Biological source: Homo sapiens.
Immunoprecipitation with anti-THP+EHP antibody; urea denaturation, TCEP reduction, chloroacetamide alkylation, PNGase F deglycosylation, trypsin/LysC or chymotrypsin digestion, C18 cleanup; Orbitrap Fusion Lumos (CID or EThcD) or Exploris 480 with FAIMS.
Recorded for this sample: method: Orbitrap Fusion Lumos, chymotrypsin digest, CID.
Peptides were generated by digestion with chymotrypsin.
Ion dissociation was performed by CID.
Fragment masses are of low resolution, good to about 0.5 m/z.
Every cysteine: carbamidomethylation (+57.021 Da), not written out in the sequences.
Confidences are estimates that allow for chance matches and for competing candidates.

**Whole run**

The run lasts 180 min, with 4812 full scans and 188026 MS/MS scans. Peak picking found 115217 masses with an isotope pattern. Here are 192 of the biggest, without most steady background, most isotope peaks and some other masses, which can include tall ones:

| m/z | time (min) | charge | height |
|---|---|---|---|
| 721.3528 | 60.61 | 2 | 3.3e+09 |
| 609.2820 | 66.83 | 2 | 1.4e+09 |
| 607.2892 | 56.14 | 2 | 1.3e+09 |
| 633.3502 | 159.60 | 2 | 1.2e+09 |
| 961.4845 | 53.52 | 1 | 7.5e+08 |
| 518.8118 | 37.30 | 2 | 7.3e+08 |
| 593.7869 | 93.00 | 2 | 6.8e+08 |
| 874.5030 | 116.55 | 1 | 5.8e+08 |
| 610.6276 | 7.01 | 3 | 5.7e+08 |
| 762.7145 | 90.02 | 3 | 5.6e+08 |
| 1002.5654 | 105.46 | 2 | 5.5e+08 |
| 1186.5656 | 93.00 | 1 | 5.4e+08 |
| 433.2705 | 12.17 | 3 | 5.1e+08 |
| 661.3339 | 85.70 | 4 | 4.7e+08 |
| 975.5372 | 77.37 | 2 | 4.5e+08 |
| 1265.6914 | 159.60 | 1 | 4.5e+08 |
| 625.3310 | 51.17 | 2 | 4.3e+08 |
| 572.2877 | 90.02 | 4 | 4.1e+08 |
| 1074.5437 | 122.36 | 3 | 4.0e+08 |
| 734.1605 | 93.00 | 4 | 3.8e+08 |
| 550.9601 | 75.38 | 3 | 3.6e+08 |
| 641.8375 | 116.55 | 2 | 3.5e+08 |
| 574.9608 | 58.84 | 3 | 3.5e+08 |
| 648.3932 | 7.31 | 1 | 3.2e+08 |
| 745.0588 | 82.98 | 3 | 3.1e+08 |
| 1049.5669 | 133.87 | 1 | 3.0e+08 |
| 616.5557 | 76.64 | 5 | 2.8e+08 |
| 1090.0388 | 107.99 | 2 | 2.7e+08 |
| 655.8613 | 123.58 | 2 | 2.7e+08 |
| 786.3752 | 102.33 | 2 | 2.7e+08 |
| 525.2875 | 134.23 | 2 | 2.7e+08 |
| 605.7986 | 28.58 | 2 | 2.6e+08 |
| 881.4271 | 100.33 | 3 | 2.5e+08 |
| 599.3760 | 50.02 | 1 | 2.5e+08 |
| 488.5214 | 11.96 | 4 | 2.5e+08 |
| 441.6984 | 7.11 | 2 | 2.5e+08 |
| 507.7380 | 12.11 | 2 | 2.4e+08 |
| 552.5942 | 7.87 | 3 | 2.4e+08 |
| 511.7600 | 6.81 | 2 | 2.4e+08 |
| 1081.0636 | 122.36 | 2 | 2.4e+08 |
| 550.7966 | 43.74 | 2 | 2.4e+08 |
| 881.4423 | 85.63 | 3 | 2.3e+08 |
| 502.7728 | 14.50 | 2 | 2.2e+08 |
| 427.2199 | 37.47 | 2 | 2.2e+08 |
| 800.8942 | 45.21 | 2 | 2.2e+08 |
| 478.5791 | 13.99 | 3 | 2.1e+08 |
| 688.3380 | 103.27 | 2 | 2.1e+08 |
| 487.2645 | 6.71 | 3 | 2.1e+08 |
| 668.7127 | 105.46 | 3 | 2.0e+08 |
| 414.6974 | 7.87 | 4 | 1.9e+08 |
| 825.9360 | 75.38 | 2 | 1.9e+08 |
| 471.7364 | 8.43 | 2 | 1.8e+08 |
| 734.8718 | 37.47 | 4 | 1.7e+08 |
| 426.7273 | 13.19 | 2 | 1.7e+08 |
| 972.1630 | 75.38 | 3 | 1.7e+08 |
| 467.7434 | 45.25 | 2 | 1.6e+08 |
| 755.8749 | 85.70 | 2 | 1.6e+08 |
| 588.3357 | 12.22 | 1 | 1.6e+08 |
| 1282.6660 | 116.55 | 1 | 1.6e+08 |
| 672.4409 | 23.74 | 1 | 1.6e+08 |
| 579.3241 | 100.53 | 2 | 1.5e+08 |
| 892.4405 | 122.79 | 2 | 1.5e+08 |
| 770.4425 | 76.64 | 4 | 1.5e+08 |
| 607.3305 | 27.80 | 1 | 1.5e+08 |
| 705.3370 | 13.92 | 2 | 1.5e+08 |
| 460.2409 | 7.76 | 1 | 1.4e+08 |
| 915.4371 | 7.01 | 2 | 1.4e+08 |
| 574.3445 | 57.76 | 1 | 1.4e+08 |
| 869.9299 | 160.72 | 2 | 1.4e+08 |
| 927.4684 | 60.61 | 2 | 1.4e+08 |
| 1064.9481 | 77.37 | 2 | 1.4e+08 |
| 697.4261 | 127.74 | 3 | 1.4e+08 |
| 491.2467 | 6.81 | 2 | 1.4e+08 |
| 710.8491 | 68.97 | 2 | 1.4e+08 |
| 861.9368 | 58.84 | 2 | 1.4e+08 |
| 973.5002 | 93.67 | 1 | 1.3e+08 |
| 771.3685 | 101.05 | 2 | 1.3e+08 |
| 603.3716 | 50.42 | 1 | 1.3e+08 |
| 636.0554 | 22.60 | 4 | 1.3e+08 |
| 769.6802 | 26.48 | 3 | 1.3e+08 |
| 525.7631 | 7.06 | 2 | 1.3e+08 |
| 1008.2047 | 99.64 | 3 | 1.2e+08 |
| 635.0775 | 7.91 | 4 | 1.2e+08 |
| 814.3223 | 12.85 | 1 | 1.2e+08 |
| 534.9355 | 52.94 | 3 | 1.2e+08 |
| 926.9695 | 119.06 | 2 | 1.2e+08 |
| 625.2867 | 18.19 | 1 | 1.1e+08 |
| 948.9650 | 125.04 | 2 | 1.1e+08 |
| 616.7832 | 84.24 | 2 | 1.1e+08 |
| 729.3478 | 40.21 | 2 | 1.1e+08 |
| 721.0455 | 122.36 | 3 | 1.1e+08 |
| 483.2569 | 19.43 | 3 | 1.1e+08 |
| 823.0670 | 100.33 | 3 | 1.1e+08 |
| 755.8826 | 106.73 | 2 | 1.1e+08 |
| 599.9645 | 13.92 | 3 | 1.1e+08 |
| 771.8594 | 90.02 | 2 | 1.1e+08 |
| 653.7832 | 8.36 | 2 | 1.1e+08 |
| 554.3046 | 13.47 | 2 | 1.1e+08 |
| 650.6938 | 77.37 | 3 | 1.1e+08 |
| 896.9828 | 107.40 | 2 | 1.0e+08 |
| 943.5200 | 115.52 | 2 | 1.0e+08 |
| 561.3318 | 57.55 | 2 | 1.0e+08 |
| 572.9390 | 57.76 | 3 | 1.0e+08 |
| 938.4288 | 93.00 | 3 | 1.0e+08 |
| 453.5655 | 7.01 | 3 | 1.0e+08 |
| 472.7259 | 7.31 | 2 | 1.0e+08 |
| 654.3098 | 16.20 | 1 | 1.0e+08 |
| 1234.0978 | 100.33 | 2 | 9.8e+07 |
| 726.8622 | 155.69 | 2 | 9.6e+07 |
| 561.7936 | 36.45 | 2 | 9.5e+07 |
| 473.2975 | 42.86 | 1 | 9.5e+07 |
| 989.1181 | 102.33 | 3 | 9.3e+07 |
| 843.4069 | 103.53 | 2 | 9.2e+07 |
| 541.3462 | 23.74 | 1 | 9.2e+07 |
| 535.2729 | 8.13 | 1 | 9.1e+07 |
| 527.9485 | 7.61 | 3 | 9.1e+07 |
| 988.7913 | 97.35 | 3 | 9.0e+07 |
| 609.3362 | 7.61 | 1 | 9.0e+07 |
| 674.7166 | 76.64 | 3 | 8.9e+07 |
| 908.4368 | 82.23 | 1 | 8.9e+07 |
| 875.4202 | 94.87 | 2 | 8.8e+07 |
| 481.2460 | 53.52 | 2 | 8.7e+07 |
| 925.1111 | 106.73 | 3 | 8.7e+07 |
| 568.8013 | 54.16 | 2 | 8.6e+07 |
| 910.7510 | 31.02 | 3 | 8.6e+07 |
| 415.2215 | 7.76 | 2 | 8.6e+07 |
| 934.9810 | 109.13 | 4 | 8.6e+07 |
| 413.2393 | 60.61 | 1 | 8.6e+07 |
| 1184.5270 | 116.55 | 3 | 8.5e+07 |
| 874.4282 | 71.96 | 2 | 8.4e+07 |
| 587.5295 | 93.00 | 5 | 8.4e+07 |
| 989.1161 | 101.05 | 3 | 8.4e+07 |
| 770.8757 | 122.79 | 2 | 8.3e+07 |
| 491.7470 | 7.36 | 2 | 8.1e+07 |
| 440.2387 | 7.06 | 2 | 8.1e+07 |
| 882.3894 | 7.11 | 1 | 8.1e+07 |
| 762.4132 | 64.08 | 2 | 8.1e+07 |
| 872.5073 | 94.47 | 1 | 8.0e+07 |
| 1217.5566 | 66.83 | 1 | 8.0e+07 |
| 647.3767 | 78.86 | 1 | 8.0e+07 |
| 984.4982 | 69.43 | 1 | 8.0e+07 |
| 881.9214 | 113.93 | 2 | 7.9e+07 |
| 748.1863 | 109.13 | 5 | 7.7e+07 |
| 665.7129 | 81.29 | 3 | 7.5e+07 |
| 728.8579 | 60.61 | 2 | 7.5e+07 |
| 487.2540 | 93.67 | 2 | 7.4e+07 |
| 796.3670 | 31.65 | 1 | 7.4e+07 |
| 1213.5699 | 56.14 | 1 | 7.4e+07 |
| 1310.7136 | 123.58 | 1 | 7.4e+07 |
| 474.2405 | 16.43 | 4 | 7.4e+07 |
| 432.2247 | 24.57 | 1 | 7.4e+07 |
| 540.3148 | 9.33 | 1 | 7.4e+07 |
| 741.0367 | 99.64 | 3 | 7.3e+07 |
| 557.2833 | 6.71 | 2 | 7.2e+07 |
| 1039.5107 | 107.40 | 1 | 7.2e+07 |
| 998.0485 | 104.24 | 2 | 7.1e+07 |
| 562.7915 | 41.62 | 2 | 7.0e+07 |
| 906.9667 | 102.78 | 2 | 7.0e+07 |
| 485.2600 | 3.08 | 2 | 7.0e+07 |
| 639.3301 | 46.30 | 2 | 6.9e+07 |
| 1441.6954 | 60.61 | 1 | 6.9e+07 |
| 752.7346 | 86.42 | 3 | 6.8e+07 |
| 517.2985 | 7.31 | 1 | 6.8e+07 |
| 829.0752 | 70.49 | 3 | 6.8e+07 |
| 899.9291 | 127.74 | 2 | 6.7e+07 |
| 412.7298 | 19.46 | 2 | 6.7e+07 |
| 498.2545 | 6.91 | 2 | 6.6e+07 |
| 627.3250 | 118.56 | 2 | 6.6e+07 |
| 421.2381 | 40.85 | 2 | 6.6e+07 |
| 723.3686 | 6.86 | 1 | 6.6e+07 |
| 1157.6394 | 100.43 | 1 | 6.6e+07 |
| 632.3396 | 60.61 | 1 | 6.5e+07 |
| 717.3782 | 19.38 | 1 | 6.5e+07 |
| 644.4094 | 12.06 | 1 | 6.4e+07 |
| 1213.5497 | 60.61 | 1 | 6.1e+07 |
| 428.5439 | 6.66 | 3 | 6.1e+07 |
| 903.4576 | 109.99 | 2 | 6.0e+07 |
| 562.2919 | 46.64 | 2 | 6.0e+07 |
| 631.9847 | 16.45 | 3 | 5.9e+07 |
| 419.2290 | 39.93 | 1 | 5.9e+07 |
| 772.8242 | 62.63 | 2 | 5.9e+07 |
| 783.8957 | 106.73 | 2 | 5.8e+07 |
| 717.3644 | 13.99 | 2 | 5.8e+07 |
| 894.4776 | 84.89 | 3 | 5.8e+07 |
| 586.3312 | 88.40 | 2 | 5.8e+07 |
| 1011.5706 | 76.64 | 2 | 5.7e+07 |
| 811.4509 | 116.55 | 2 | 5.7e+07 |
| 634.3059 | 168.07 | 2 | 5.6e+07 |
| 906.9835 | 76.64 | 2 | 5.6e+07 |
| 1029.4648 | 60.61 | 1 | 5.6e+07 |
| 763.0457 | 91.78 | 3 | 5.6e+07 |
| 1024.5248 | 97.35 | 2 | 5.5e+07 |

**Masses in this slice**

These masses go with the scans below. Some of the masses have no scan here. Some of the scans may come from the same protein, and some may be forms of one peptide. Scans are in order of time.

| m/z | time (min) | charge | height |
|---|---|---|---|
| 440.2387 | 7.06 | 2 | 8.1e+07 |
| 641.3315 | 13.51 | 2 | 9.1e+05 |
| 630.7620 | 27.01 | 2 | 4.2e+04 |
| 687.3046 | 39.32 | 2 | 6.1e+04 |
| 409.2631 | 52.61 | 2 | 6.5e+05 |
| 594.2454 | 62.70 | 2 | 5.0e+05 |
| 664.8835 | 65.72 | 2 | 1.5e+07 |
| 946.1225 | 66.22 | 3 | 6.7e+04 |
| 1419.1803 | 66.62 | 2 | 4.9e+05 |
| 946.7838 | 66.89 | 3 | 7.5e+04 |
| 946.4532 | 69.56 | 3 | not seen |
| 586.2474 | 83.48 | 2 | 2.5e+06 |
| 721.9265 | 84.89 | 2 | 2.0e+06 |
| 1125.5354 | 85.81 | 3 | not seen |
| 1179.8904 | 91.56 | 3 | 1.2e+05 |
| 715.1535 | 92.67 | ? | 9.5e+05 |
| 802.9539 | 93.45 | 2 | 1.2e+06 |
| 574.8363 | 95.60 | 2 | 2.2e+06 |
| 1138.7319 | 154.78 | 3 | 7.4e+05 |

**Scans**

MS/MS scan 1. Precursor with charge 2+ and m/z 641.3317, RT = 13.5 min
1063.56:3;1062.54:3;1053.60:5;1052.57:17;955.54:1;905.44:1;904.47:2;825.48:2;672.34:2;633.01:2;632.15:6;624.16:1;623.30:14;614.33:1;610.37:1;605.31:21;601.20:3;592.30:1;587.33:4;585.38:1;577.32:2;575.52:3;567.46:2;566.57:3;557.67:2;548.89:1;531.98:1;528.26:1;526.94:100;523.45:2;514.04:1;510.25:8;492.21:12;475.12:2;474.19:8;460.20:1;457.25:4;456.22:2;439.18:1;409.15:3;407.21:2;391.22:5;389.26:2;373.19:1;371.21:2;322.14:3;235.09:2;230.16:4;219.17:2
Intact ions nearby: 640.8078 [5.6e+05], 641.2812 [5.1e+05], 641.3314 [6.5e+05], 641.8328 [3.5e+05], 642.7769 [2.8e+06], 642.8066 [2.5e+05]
Explained peaks:
- y4, 457.25
- y7, 672.34
- y11, 1052.57
- y11++, 526.94
- b2, 230.16
- y5-H2O, 510.25
- b4-NH3, 407.21
- y11 isotope, 1053.60
Putative peptide: TQPPSVSGAPGQR (prob. 0.99)
From: Immunoglobulin lambda variable 1-40 (IGLV1-40, P01703) (or a close relative)

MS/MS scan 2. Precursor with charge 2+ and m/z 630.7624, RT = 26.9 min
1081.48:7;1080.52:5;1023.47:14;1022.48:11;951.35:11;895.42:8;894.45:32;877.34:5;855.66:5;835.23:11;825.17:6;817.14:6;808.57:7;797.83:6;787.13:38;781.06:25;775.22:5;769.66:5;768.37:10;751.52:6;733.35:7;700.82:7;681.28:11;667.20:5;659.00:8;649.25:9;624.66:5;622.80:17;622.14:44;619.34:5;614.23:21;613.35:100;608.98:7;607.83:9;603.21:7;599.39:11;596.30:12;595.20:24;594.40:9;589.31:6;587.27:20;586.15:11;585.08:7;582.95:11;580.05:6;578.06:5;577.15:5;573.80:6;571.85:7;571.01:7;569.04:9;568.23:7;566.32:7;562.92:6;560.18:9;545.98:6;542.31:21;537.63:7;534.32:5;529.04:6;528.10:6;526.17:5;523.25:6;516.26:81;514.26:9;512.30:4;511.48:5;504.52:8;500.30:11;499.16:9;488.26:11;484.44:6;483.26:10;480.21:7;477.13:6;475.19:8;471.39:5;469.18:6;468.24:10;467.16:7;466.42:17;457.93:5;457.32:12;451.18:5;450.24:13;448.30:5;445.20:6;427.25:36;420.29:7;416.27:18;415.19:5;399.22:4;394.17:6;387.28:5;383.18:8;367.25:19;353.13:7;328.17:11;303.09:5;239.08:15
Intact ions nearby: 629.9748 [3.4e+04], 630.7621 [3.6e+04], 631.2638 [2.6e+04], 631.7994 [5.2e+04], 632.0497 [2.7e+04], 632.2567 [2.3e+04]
Explained peaks:
- y2, 239.08
- y4, 367.25
- y5, 480.21
- y6, 594.40
- y7, 681.28
- y8, 768.37
- b7, 667.20
- b9, 894.45
- b10, 951.35
- b11, 1022.48
- b5-H2O, 475.19
- b7-H2O, 649.25
- b9-NH3, 877.34
- prec-H2O++, 622.14
- b9 isotope, 895.42
Putative peptide: SCTGSSSNIGAGY (prob. 0.99)
From: Immunoglobulin lambda variable 1-40 (IGLV1-40, P01703) (or a close relative)

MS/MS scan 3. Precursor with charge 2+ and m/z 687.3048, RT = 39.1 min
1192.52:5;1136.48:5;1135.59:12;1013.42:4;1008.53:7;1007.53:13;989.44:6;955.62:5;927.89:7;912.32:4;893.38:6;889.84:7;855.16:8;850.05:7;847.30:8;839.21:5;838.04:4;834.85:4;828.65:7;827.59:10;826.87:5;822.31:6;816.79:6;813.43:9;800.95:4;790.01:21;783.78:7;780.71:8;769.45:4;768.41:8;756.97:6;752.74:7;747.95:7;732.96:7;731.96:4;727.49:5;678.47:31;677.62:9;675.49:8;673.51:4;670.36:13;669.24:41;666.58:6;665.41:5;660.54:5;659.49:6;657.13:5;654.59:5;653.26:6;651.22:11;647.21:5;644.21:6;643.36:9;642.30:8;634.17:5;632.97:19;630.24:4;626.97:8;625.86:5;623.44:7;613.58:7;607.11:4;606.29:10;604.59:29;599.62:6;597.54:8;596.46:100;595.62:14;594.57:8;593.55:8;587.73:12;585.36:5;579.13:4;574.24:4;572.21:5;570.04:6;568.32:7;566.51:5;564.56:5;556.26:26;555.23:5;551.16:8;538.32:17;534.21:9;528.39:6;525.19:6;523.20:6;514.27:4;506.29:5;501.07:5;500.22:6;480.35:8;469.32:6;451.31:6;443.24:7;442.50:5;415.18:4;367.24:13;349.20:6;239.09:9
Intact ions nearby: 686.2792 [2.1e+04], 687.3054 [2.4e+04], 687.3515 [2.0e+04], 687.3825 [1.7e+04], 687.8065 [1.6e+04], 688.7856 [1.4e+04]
Relative to scan 2, this peptide measures about 113.08 Da heavier. The peaks in common include scan 2's y2, y4, y5 and y8. Shifted by that mass: that scan's b9 to 1007.53 (b10 here), b11 to 1135.59 (b12 here).
Explained peaks:
- y2, 239.09
- y4, 367.24
- y5, 480.35
- y8, 768.41
- y11, 1013.42
- b6, 606.29
- b10, 1007.53
- b12, 1135.59
- b13, 1192.52
- y4-H2O, 349.20
- b10-H2O, 989.44
- prec-H2O++, 678.47
- b6 isotope, 607.11
- y8 isotope, 769.45
- b10 isotope, 1008.53
- b12 isotope, 1136.48
Putative peptide: ISCTGSSSNIGAGY (prob. 0.90)
From: Immunoglobulin lambda variable 1-40 (IGLV1-40, P01703) (or a close relative)

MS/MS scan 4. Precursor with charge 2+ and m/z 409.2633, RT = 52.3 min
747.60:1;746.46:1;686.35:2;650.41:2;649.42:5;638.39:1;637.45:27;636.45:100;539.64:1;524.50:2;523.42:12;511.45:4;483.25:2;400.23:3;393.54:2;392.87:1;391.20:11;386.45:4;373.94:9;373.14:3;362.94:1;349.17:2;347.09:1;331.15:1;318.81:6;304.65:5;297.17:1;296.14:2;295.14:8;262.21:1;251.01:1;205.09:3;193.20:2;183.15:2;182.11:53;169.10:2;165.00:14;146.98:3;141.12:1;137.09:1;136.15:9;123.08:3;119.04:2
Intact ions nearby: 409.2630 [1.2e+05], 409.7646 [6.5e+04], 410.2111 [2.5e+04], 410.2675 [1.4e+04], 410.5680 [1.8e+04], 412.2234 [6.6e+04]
Explained peaks:
- y1, 182.11
- y2, 295.14
- y5, 649.42
- y6++, 373.94
- b2, 169.10
- b5, 523.42
- b6, 636.45
- b6++, 318.81
- y1-NH3, 165.00
- y3-NH3, 391.20
- prec-H2O++, 400.23
- imm. Y, 136.15
- b5 isotope, 524.50
- b6 isotope, 637.45
- y5 isotope, 650.41
Putative peptide: APKLLIY (prob. 0.99)
From: Immunoglobulin lambda variable 1-40 (IGLV1-40, P01703) (or a close relative)

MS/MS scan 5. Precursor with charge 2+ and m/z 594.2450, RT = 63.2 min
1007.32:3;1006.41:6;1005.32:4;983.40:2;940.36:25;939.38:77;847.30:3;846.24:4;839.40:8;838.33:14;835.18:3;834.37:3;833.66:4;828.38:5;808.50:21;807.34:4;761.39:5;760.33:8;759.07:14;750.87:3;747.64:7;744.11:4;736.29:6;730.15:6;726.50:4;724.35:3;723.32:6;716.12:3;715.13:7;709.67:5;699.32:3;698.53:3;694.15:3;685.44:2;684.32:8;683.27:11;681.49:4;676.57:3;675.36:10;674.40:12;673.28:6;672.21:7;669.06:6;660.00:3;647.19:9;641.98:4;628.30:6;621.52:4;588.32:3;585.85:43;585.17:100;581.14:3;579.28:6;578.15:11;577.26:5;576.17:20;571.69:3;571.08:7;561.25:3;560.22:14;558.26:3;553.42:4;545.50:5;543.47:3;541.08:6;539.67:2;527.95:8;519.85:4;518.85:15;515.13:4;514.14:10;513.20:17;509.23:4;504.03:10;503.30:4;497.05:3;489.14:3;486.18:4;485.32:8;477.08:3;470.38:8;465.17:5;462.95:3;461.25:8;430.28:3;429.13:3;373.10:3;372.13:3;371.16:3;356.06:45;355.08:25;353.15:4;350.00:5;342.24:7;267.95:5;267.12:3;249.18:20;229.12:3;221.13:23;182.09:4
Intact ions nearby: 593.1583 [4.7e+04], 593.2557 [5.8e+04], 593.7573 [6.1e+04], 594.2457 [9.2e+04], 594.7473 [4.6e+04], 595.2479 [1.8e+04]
Explained peaks:
- y2, 342.24
- y3, 489.14
- y4, 560.22
- y5, 723.32
- y6, 838.33
- y7, 939.38
- b2, 249.18
- b4, 465.17
- b5, 628.30
- b6, 699.32
- b7, 846.24
- b8, 983.40
- y7-H2O++, 461.25
- b7-H2O, 828.38
- a2, 221.13
- prec-H2O++, 585.17
- y4 isotope, 561.25
- y5 isotope, 724.35
- y6 isotope, 839.40
- y7 isotope, 940.36
Putative peptide: TFTDYAM[Oxidation]HW (prob. 0.99)

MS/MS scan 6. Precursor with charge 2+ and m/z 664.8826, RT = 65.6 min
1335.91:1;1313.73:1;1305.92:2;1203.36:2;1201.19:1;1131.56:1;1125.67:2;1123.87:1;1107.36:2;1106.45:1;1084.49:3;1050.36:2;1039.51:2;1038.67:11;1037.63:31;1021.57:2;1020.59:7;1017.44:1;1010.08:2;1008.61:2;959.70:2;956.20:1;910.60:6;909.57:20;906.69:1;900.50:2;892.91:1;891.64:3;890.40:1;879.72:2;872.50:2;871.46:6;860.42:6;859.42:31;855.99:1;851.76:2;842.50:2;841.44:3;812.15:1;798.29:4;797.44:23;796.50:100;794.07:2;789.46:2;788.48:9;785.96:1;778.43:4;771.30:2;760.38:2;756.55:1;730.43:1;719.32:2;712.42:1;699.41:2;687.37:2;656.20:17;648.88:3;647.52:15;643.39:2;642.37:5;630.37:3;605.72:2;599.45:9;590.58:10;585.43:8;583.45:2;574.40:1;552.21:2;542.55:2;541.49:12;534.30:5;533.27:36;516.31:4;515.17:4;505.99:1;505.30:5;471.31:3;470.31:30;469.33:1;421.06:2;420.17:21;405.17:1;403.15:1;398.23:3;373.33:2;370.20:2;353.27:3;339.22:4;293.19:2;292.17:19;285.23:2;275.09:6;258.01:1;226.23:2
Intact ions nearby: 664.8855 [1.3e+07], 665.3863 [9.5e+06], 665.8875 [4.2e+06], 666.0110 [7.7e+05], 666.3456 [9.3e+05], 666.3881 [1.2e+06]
Explained peaks:
- y3, 373.33
- y4, 470.31
- y5, 541.49
- y6, 642.37
- y8, 796.50
- y9, 909.57
- y10, 1037.63
- b2, 292.17
- b3, 420.17
- b4, 533.27
- b5, 630.37
- b6, 687.37
- b7, 788.48
- b8, 859.42
- b10, 1084.49
- b11++, 599.45
- y8-H2O, 778.43
- y9-H2O, 891.64
- y10-NH3, 1020.59
- b2-NH3, 275.09
- b4-H2O, 515.17
- b4-NH3, 516.31
- b8-H2O, 841.44
- a4, 505.30
- prec-H2O++, 656.20
- b3 isotope, 421.06
- y4 isotope, 471.31
- b4 isotope, 534.30
- y5 isotope, 542.55
- y6 isotope, 643.39
- b7 isotope, 789.46
- y8 isotope, 797.44
- b8 isotope, 860.42
- y9 isotope, 910.60
- y10-NH3 isotope, 1021.57
- y10 isotope, 1038.67
Putative peptide: YQQLPGTAPKLL (prob. 0.99)
From: Immunoglobulin lambda variable 1-40 (IGLV1-40, P01703) (or a close relative)

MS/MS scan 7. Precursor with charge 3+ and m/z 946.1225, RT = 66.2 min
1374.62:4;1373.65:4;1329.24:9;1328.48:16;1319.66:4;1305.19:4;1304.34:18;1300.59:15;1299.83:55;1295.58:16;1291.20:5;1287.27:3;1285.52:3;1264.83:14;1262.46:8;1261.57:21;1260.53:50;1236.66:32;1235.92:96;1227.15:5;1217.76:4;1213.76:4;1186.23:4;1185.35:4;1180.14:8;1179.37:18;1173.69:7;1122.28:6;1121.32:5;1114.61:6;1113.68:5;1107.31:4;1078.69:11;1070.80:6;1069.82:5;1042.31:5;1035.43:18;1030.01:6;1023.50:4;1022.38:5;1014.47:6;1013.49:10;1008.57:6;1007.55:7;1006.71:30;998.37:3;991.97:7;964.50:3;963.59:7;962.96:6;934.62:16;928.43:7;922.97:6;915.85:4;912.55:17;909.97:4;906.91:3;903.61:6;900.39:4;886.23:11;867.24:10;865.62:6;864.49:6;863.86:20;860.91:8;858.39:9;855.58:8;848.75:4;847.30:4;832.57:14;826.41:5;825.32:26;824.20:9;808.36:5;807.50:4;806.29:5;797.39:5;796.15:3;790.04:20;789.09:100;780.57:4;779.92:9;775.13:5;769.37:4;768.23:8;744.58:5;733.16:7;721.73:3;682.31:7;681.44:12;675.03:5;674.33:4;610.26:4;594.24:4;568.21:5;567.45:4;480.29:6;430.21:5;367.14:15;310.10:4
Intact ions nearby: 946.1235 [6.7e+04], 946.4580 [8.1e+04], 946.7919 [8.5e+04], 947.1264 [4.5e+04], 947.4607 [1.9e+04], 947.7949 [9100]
Compared with scan 3, the neutral mass is about 1462.75 Da heavier. The peaks in common include scan 3's y4, y5, y8 and y11.
Explained peaks:
- y4, 367.14
- y5, 480.29
- y6, 594.24
- y7, 681.44
- y8, 768.23
- y9, 855.58
- y11, 1013.49
- y13, 1260.53
- y14, 1373.65
- y17++, 865.62
- y20++, 1006.71
- y27++, 1304.34
- b6, 610.26
- b9, 825.32
- b16++, 789.09
- b17++, 832.57
- b21++, 1035.43
- b22++, 1078.69
- b24++, 1179.37
- b25++, 1235.92
- b27++, 1299.83
- b28++, 1328.48
- b16-H2O++, 779.92
- y10 or b18++, 912.55
- y7 isotope, 682.31
- y8 isotope, 769.37
- b9 isotope, 826.41
- y11 isotope, 1014.47
- y13 isotope, 1261.57
- y14 isotope, 1374.62
Putative peptide: TQPPSVSGAPGQRVTISCTGSSSNIGAGY (prob. 0.99)
From: Immunoglobulin lambda variable 1-40 (IGLV1-40, P01703) (or a close relative)

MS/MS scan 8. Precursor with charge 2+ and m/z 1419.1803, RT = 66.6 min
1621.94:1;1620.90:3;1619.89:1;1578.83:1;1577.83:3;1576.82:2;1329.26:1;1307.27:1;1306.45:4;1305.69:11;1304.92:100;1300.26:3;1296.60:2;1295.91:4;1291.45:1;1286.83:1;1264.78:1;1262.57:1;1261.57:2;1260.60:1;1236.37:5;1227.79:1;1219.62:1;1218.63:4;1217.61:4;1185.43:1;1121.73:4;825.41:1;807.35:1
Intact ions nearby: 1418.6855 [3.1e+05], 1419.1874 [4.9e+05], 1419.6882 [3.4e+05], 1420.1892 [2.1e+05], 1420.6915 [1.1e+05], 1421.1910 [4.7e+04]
Explained peaks:
- y13, 1261.57
- y27++, 1304.92
- b16, 1576.82
- b25++, 1236.37
- b27++, 1300.26
- y13 isotope, 1262.57
Putative peptide: TQPPSVSGAPGQRVTISCTGSSSN[Deamidated]IGAGY (prob. 0.40); TQPPSVSGAPGQ[Deamidated]RVTISCTGSSSNIGAGY (prob. 0.30); TQPPSVSGAPGQRVTISCTGSSSNIGAGY with an M+1 precursor (prob. 0.05)
From: Immunoglobulin lambda variable 1-40 (IGLV1-40, P01703) (or a close relative), if the peptide is right

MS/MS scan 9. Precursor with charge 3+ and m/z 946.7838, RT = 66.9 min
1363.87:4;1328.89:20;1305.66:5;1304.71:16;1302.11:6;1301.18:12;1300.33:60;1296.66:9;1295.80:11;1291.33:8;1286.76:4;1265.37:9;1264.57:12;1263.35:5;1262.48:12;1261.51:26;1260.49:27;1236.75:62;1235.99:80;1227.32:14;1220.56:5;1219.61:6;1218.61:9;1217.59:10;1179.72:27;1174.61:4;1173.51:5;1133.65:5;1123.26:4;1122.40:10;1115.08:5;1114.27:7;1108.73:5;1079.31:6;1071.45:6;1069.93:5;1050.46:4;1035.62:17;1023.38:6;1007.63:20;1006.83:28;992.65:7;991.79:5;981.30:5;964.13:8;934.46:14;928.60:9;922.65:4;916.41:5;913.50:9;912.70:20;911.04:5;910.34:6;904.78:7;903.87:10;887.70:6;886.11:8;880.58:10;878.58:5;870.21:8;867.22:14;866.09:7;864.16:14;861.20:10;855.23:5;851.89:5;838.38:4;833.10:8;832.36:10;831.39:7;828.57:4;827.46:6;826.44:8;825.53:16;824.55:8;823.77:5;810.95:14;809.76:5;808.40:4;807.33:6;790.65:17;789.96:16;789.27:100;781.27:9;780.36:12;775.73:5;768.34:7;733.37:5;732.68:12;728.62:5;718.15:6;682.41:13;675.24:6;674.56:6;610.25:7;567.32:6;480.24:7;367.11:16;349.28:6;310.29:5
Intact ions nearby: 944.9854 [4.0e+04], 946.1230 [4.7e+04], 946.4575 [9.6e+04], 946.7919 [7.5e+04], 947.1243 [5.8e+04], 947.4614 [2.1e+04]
Explained peaks:
- y4, 367.11
- y5, 480.24
- y8, 768.34
- y12, 1173.51
- y13, 1260.49
- y20++, 1006.83
- y27++, 1304.71
- b6, 610.25
- b9, 825.53
- b14++, 682.41
- b16++, 789.27
- b17++, 833.10
- b21++, 1035.62
- b23++, 1122.40
- b24++, 1179.72
- b25++, 1235.99
- b27++, 1300.33
- b28++, 1328.89
- y9-NH3, 838.38
- b9-H2O, 807.33
- b16-H2O++, 780.36
- b27-H2O++, 1291.33
- b13 or b26++, 1264.57
- b9 isotope, 826.44
- y12 isotope, 1174.61
- y13 isotope, 1261.51
Putative peptide: TQPPSVSGAPGQ[Deamidated]RVTISCTGSSSNIGAGY with an M+1 precursor (prob. 0.80); TQPPSVSGAPGQ[Deamidated]RVTISCTGSSSN[Deamidated]IGAGY (prob. 0.05)
Either deamidation, or the instrument picked a heavier isotope.
From: Immunoglobulin lambda variable 1-40 (IGLV1-40, P01703) (or a close relative)

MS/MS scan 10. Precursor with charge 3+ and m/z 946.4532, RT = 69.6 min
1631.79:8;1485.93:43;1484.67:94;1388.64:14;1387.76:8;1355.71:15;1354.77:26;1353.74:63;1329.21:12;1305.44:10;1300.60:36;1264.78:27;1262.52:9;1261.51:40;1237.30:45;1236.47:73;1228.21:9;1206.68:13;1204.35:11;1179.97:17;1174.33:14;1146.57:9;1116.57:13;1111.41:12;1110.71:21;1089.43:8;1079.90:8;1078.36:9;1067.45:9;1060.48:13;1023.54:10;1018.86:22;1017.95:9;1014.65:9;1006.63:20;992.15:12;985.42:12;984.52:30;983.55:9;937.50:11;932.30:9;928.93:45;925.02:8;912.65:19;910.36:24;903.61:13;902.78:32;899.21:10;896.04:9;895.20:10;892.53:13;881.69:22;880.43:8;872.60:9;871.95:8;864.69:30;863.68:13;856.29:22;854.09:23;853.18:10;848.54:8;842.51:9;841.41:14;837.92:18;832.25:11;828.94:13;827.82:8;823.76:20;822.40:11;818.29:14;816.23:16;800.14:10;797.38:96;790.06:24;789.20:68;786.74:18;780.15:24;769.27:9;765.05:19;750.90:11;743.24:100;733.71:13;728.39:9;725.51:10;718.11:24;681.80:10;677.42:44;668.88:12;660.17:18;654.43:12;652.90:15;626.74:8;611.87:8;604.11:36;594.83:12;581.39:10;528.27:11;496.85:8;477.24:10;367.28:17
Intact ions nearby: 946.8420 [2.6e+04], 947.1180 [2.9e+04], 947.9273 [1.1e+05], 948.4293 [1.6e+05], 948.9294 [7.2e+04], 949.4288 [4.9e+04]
Explained peaks:
- y4, 367.28
- y8, 769.27
- y9, 856.29
- y12, 1174.33
- y13, 1261.51
- b14++, 681.80
- b16++, 789.20
- b18++, 912.65
- b25++, 1236.47
- b26++, 1264.78
- b27++, 1300.60
- b12-H2O, 1089.43
- y13 isotope, 1262.52
Putative peptide: TQPPSVSGAPGQRVTISCTGSSSN[Deamidated]IGAGY (prob. 0.85)
From: Immunoglobulin lambda variable 1-40 (IGLV1-40, P01703) (or a close relative)

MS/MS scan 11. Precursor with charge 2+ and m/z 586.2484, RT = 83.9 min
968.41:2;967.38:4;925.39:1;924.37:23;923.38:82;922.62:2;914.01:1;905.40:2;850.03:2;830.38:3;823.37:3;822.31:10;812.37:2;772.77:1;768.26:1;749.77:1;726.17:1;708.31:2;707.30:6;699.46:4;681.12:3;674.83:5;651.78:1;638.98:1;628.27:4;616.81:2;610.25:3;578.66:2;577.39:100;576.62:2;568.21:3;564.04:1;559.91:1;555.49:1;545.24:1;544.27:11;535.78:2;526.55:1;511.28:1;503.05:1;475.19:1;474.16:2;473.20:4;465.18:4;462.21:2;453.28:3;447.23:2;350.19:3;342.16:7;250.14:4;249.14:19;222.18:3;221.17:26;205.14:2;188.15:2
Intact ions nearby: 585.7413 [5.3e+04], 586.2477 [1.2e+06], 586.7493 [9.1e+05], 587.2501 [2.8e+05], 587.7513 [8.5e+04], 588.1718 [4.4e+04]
Against scan 5, the neutral mass is about 15.99 Da lighter. The peaks in common include that scan's b2, b4, b5 and y2. Shifted by that mass: scan 5's b7 to 830.38, b8 to 967.38, y3 to 473.20, y4 to 544.27, y5 to 707.30.
Explained peaks:
- y1, 205.14
- y2, 342.16
- y3, 473.20
- y4, 544.27
- y5, 707.30
- y6, 822.31
- y7, 923.38
- b2, 249.14
- b3, 350.19
- b4, 465.18
- b5, 628.27
- b7, 830.38
- b8, 967.38
- y7-H2O, 905.40
- b5-H2O, 610.25
- b7-H2O, 812.37
- a2, 221.17
- prec-H2O++, 577.39
- y4 isotope, 545.24
- y5 isotope, 708.31
- y6 isotope, 823.37
- y7 isotope, 924.37
- b8 isotope, 968.41
Putative peptide: TFTDYAMHW (prob. 0.99)

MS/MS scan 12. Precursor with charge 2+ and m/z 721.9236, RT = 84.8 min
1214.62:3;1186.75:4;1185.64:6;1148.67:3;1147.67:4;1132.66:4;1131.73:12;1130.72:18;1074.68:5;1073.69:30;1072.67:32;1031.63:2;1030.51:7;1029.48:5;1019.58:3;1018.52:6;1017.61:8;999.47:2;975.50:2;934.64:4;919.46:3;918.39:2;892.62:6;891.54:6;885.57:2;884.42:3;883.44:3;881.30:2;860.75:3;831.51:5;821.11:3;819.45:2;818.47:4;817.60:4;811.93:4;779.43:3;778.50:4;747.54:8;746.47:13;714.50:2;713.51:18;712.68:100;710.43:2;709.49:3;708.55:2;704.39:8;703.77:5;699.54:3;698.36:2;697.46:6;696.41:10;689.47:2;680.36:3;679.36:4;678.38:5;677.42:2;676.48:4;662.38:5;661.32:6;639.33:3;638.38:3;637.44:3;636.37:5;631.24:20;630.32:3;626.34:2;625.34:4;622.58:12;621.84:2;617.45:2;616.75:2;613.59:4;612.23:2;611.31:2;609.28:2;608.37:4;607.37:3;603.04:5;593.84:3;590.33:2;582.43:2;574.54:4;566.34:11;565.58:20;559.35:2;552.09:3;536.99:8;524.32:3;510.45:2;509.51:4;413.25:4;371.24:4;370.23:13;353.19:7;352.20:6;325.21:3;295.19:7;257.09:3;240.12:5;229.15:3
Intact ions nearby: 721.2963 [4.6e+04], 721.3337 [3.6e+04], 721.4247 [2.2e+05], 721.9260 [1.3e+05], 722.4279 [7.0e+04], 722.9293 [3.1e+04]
Explained peaks:
- y2, 295.19
- y6, 746.47
- y7, 817.60
- y10, 1072.67
- b2, 257.09
- b3, 370.23
- b5, 524.32
- b6, 625.34
- b7, 696.41
- b11, 1147.67
- b12++, 631.24
- b2-NH3, 240.12
- b3-H2O, 352.20
- b3-NH3, 353.19
- b6-H2O, 607.37
- b6-NH3, 608.37
- b7-H2O, 678.38
- b10-NH3, 1017.61
- b11-NH3, 1130.72
- b11-H2O++, 565.58
- a2, 229.15
- prec-H2O++, 712.68
- b3 isotope, 371.24
- b10-NH3 isotope, 1018.52
- b11-NH3 isotope, 1131.73
- b11 isotope, 1148.67
Putative peptide: QQLPGTAPKLLIY with an M+1 precursor (prob. 0.99)
From: Immunoglobulin lambda variable 1-40 (IGLV1-40, P01703) (or a close relative)

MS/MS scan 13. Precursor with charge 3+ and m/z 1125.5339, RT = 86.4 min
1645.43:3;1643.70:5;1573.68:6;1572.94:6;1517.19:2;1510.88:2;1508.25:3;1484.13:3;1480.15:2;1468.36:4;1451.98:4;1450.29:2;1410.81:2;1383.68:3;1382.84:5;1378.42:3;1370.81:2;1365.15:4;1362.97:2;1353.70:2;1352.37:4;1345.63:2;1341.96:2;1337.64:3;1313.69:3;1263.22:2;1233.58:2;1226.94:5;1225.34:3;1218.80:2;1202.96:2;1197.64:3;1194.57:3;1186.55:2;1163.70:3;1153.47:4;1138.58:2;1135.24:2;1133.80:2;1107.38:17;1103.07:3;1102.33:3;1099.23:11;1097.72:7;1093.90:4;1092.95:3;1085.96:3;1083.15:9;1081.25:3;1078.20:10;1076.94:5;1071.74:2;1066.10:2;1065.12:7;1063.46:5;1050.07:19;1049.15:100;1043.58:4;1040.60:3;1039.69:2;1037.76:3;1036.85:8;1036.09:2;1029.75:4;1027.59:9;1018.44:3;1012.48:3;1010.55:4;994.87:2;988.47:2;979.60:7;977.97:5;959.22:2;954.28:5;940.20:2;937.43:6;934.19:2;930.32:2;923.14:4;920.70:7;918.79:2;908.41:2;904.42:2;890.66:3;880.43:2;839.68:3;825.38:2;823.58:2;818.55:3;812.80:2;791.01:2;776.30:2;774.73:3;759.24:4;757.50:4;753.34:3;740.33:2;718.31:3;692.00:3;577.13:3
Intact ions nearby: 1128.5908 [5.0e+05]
Explained peaks:
- y6, 776.30
- y31+++, 1049.15
- b9, 825.38
- b11, 979.60
- b12, 1107.38
- b22++, 1078.20
Putative peptide: TQPPSVSGAPGQRVTISCTGSSSNIGAGYDVHW with an M+1 precursor (prob. 0.60); TQPPSVSGAPGQRVTISCTGSSSN[Deamidated]IGAGYDVHW (prob. 0.05)
Either deamidation, or the instrument picked a heavier isotope.
From: Immunoglobulin lambda variable 1-40 (IGLV1-40, P01703), if the peptide is right

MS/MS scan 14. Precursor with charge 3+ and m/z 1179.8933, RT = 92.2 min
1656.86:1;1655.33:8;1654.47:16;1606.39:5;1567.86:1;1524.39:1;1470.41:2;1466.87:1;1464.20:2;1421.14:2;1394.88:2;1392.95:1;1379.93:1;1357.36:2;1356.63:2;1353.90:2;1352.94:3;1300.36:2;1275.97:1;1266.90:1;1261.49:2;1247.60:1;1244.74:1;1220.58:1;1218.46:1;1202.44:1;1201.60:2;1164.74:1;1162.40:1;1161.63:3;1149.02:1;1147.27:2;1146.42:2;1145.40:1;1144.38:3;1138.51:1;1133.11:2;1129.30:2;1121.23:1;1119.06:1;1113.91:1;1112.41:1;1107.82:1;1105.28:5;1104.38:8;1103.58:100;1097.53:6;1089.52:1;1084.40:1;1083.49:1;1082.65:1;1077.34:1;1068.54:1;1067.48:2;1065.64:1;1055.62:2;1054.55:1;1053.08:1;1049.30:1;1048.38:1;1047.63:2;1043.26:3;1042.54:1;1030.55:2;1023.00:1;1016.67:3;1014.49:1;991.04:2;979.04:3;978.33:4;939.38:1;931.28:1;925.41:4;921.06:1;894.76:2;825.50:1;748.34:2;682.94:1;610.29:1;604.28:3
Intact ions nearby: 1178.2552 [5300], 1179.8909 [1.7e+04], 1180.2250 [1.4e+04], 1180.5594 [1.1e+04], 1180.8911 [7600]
Explained peaks:
- y4, 604.28
- y9, 1067.48
- y27++, 1421.14
- y32++, 1654.47
- y32+++, 1103.58
- y9 isotope, 1068.54
Putative peptide: TQPPSVSGAPGQRVTISCTGSSSNIGAGYDVHWY with an M+1 precursor (prob. 0.75); TQPPSVSGAPGQRVTISCTGSSSN[Deamidated]IGAGYDVHWY (prob. 0.10)
Either deamidation, or the instrument picked a heavier isotope.
From: Immunoglobulin lambda variable 1-40 (IGLV1-40, P01703)

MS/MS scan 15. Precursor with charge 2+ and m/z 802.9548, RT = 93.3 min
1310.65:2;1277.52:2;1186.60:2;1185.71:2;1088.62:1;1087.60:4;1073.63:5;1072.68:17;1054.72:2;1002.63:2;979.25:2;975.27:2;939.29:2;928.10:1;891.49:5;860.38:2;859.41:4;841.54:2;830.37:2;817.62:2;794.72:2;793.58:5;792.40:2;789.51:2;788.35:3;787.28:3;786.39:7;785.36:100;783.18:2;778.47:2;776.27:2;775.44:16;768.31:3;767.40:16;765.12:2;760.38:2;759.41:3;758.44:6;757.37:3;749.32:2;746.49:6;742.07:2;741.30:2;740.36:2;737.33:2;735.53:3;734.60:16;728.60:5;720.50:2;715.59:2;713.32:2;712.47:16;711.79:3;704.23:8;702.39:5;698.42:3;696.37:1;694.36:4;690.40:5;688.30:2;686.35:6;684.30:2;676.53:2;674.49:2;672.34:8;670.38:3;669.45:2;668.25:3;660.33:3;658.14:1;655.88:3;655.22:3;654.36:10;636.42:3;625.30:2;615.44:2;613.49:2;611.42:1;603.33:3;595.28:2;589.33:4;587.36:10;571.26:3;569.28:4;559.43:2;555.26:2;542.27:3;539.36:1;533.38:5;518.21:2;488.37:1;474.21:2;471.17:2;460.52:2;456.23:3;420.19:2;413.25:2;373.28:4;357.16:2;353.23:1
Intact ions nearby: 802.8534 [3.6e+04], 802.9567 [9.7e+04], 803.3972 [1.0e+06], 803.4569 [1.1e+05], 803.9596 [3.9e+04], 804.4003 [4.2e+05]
Compared with scan 6, the neutral mass is about 276.14 Da heavier. The peaks in common include scan 6's b4, b7 and b8. Moved by the same mass: scan 6's y4 to 746.49 (y6 here), y8 to 1072.68 (y10 here).
Explained peaks:
- y6, 746.49
- y10, 1072.68
- b4, 533.38
- b7, 788.35
- b8, 859.41
- b5-NH3, 613.49
- b6-NH3, 670.38
- b13++ or y13-H2O++, 712.47
- b7 isotope, 789.51
- b8 isotope, 860.38
- y10 isotope, 1073.63
Putative peptide: YQQLPGTAPKLLIY (prob. 0.99)
From: Immunoglobulin lambda variable 1-40 (IGLV1-40, P01703) (or a close relative)

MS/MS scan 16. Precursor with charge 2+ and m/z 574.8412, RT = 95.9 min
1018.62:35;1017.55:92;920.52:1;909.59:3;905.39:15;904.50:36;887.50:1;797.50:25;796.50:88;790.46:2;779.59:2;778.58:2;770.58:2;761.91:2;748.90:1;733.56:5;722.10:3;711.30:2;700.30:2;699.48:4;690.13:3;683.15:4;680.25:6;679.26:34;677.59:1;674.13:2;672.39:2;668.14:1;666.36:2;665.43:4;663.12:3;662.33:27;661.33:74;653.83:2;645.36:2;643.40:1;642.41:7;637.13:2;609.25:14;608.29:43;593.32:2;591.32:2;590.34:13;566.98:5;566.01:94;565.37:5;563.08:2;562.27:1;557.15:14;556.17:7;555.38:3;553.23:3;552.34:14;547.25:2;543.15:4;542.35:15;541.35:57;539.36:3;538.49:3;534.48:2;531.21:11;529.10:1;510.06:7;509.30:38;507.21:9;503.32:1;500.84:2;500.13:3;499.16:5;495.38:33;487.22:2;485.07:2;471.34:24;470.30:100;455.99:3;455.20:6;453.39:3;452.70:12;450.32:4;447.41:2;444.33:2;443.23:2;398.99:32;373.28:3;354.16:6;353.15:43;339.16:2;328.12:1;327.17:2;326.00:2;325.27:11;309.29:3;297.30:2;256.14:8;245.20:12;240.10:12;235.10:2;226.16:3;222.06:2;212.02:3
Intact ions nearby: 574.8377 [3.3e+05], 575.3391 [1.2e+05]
Against scan 6, this peptide measures about 180.08 Da lighter. Recurring here: scan 6's y3, y4, y5, y6, y8 and y9. Shifted by that mass: scan 6's b3 to 240.10 (b2 here), b4 to 353.15 (b3 here), b5 to 450.32 (b4 here), b6 to 507.21 (b5 here), b7 to 608.29 (b6 here).
Explained peaks:
- y2, 245.20
- y3, 373.28
- y4, 470.30
- y5, 541.35
- y6, 642.41
- y7, 699.48
- y8, 796.50
- y8++, 398.99
- y9, 909.59
- b2, 240.10
- b3, 353.15
- b4, 450.32
- b5, 507.21
- b6, 608.29
- b7, 679.26
- b9, 904.50
- b9++, 452.70
- b10, 1017.55
- b10++, 509.30
- y4-NH3, 453.39
- b2-H2O, 222.06
- b6-H2O, 590.34
- b7-H2O, 661.33
- a2, 212.02
- a3, 325.27
- prec-H2O++, 566.01
- b3 isotope, 354.16
- y4 isotope, 471.34
- y5 isotope, 542.35
- b6 isotope, 609.25
- y6 isotope, 643.40
- b7 isotope, 680.25
- y7 isotope, 700.30
- y8 isotope, 797.50
- b9 isotope, 905.39
- b10 isotope, 1018.62
Putative peptide: [Gln->pyro-Glu]-QQLPGTAPKLL (prob. 0.90)
From: Immunoglobulin lambda variable 1-40 (IGLV1-40, P01703) (or a close relative)

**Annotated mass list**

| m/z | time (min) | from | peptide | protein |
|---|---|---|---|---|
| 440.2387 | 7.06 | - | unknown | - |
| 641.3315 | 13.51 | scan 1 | TQPPSVSGAPGQR | IGLV1-40 (or a close relative) |
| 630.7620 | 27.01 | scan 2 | SCTGSSSNIGAGY | IGLV1-40 (or a close relative) |
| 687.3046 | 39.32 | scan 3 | ISCTGSSSNIGAGY | IGLV1-40 (or a close relative) |
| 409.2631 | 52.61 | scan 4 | APKLLIY | IGLV1-40 (or a close relative) |
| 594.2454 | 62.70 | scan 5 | TFTDYAM[Oxidation]HW | - |
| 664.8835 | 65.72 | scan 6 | YQQLPGTAPKLL | IGLV1-40 (or a close relative) |
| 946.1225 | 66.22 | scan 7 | TQPPSVSGAPGQRVTISCTGSSSNIGAGY | IGLV1-40 (or a close relative) |
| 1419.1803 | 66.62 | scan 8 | TQPPSVSGAPGQRVTISCTGSSSN[Deamidated]IGAGY (only a guess) | IGLV1-40 (or a close relative), if the peptide is right |
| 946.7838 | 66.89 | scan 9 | TQPPSVSGAPGQ[Deamidated]RVTISCTGSSSNIGAGY with an M+1 precursor (uncertain) | IGLV1-40 (or a close relative) |
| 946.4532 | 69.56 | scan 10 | TQPPSVSGAPGQRVTISCTGSSSN[Deamidated]IGAGY | IGLV1-40 (or a close relative) |
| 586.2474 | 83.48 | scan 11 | TFTDYAMHW | - |
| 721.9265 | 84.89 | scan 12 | QQLPGTAPKLLIY with an M+1 precursor | IGLV1-40 (or a close relative) |
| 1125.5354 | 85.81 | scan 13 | TQPPSVSGAPGQRVTISCTGSSSNIGAGYDVHW with an M+1 precursor (uncertain) | IGLV1-40, if the peptide is right |
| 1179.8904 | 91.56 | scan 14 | TQPPSVSGAPGQRVTISCTGSSSNIGAGYDVHWY with an M+1 precursor (uncertain) | IGLV1-40 |
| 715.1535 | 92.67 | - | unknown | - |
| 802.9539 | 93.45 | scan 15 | YQQLPGTAPKLLIY | IGLV1-40 (or a close relative) |
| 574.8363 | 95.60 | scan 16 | [Gln->pyro-Glu]-QQLPGTAPKLL | IGLV1-40 (or a close relative) |
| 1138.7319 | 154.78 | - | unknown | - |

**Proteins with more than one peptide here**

- Scans 1, 2, 3, 4, 6, 7, 9, 10, 12, 14, 15 and 16: 10 peptides of Immunoglobulin lambda variable 1-40 (IGLV1-40, P01703). These scans cover residues 24-70 of its 118 residues. 9 of the peptides could also come from a close relative. Scans 8 and 13 may belong here too.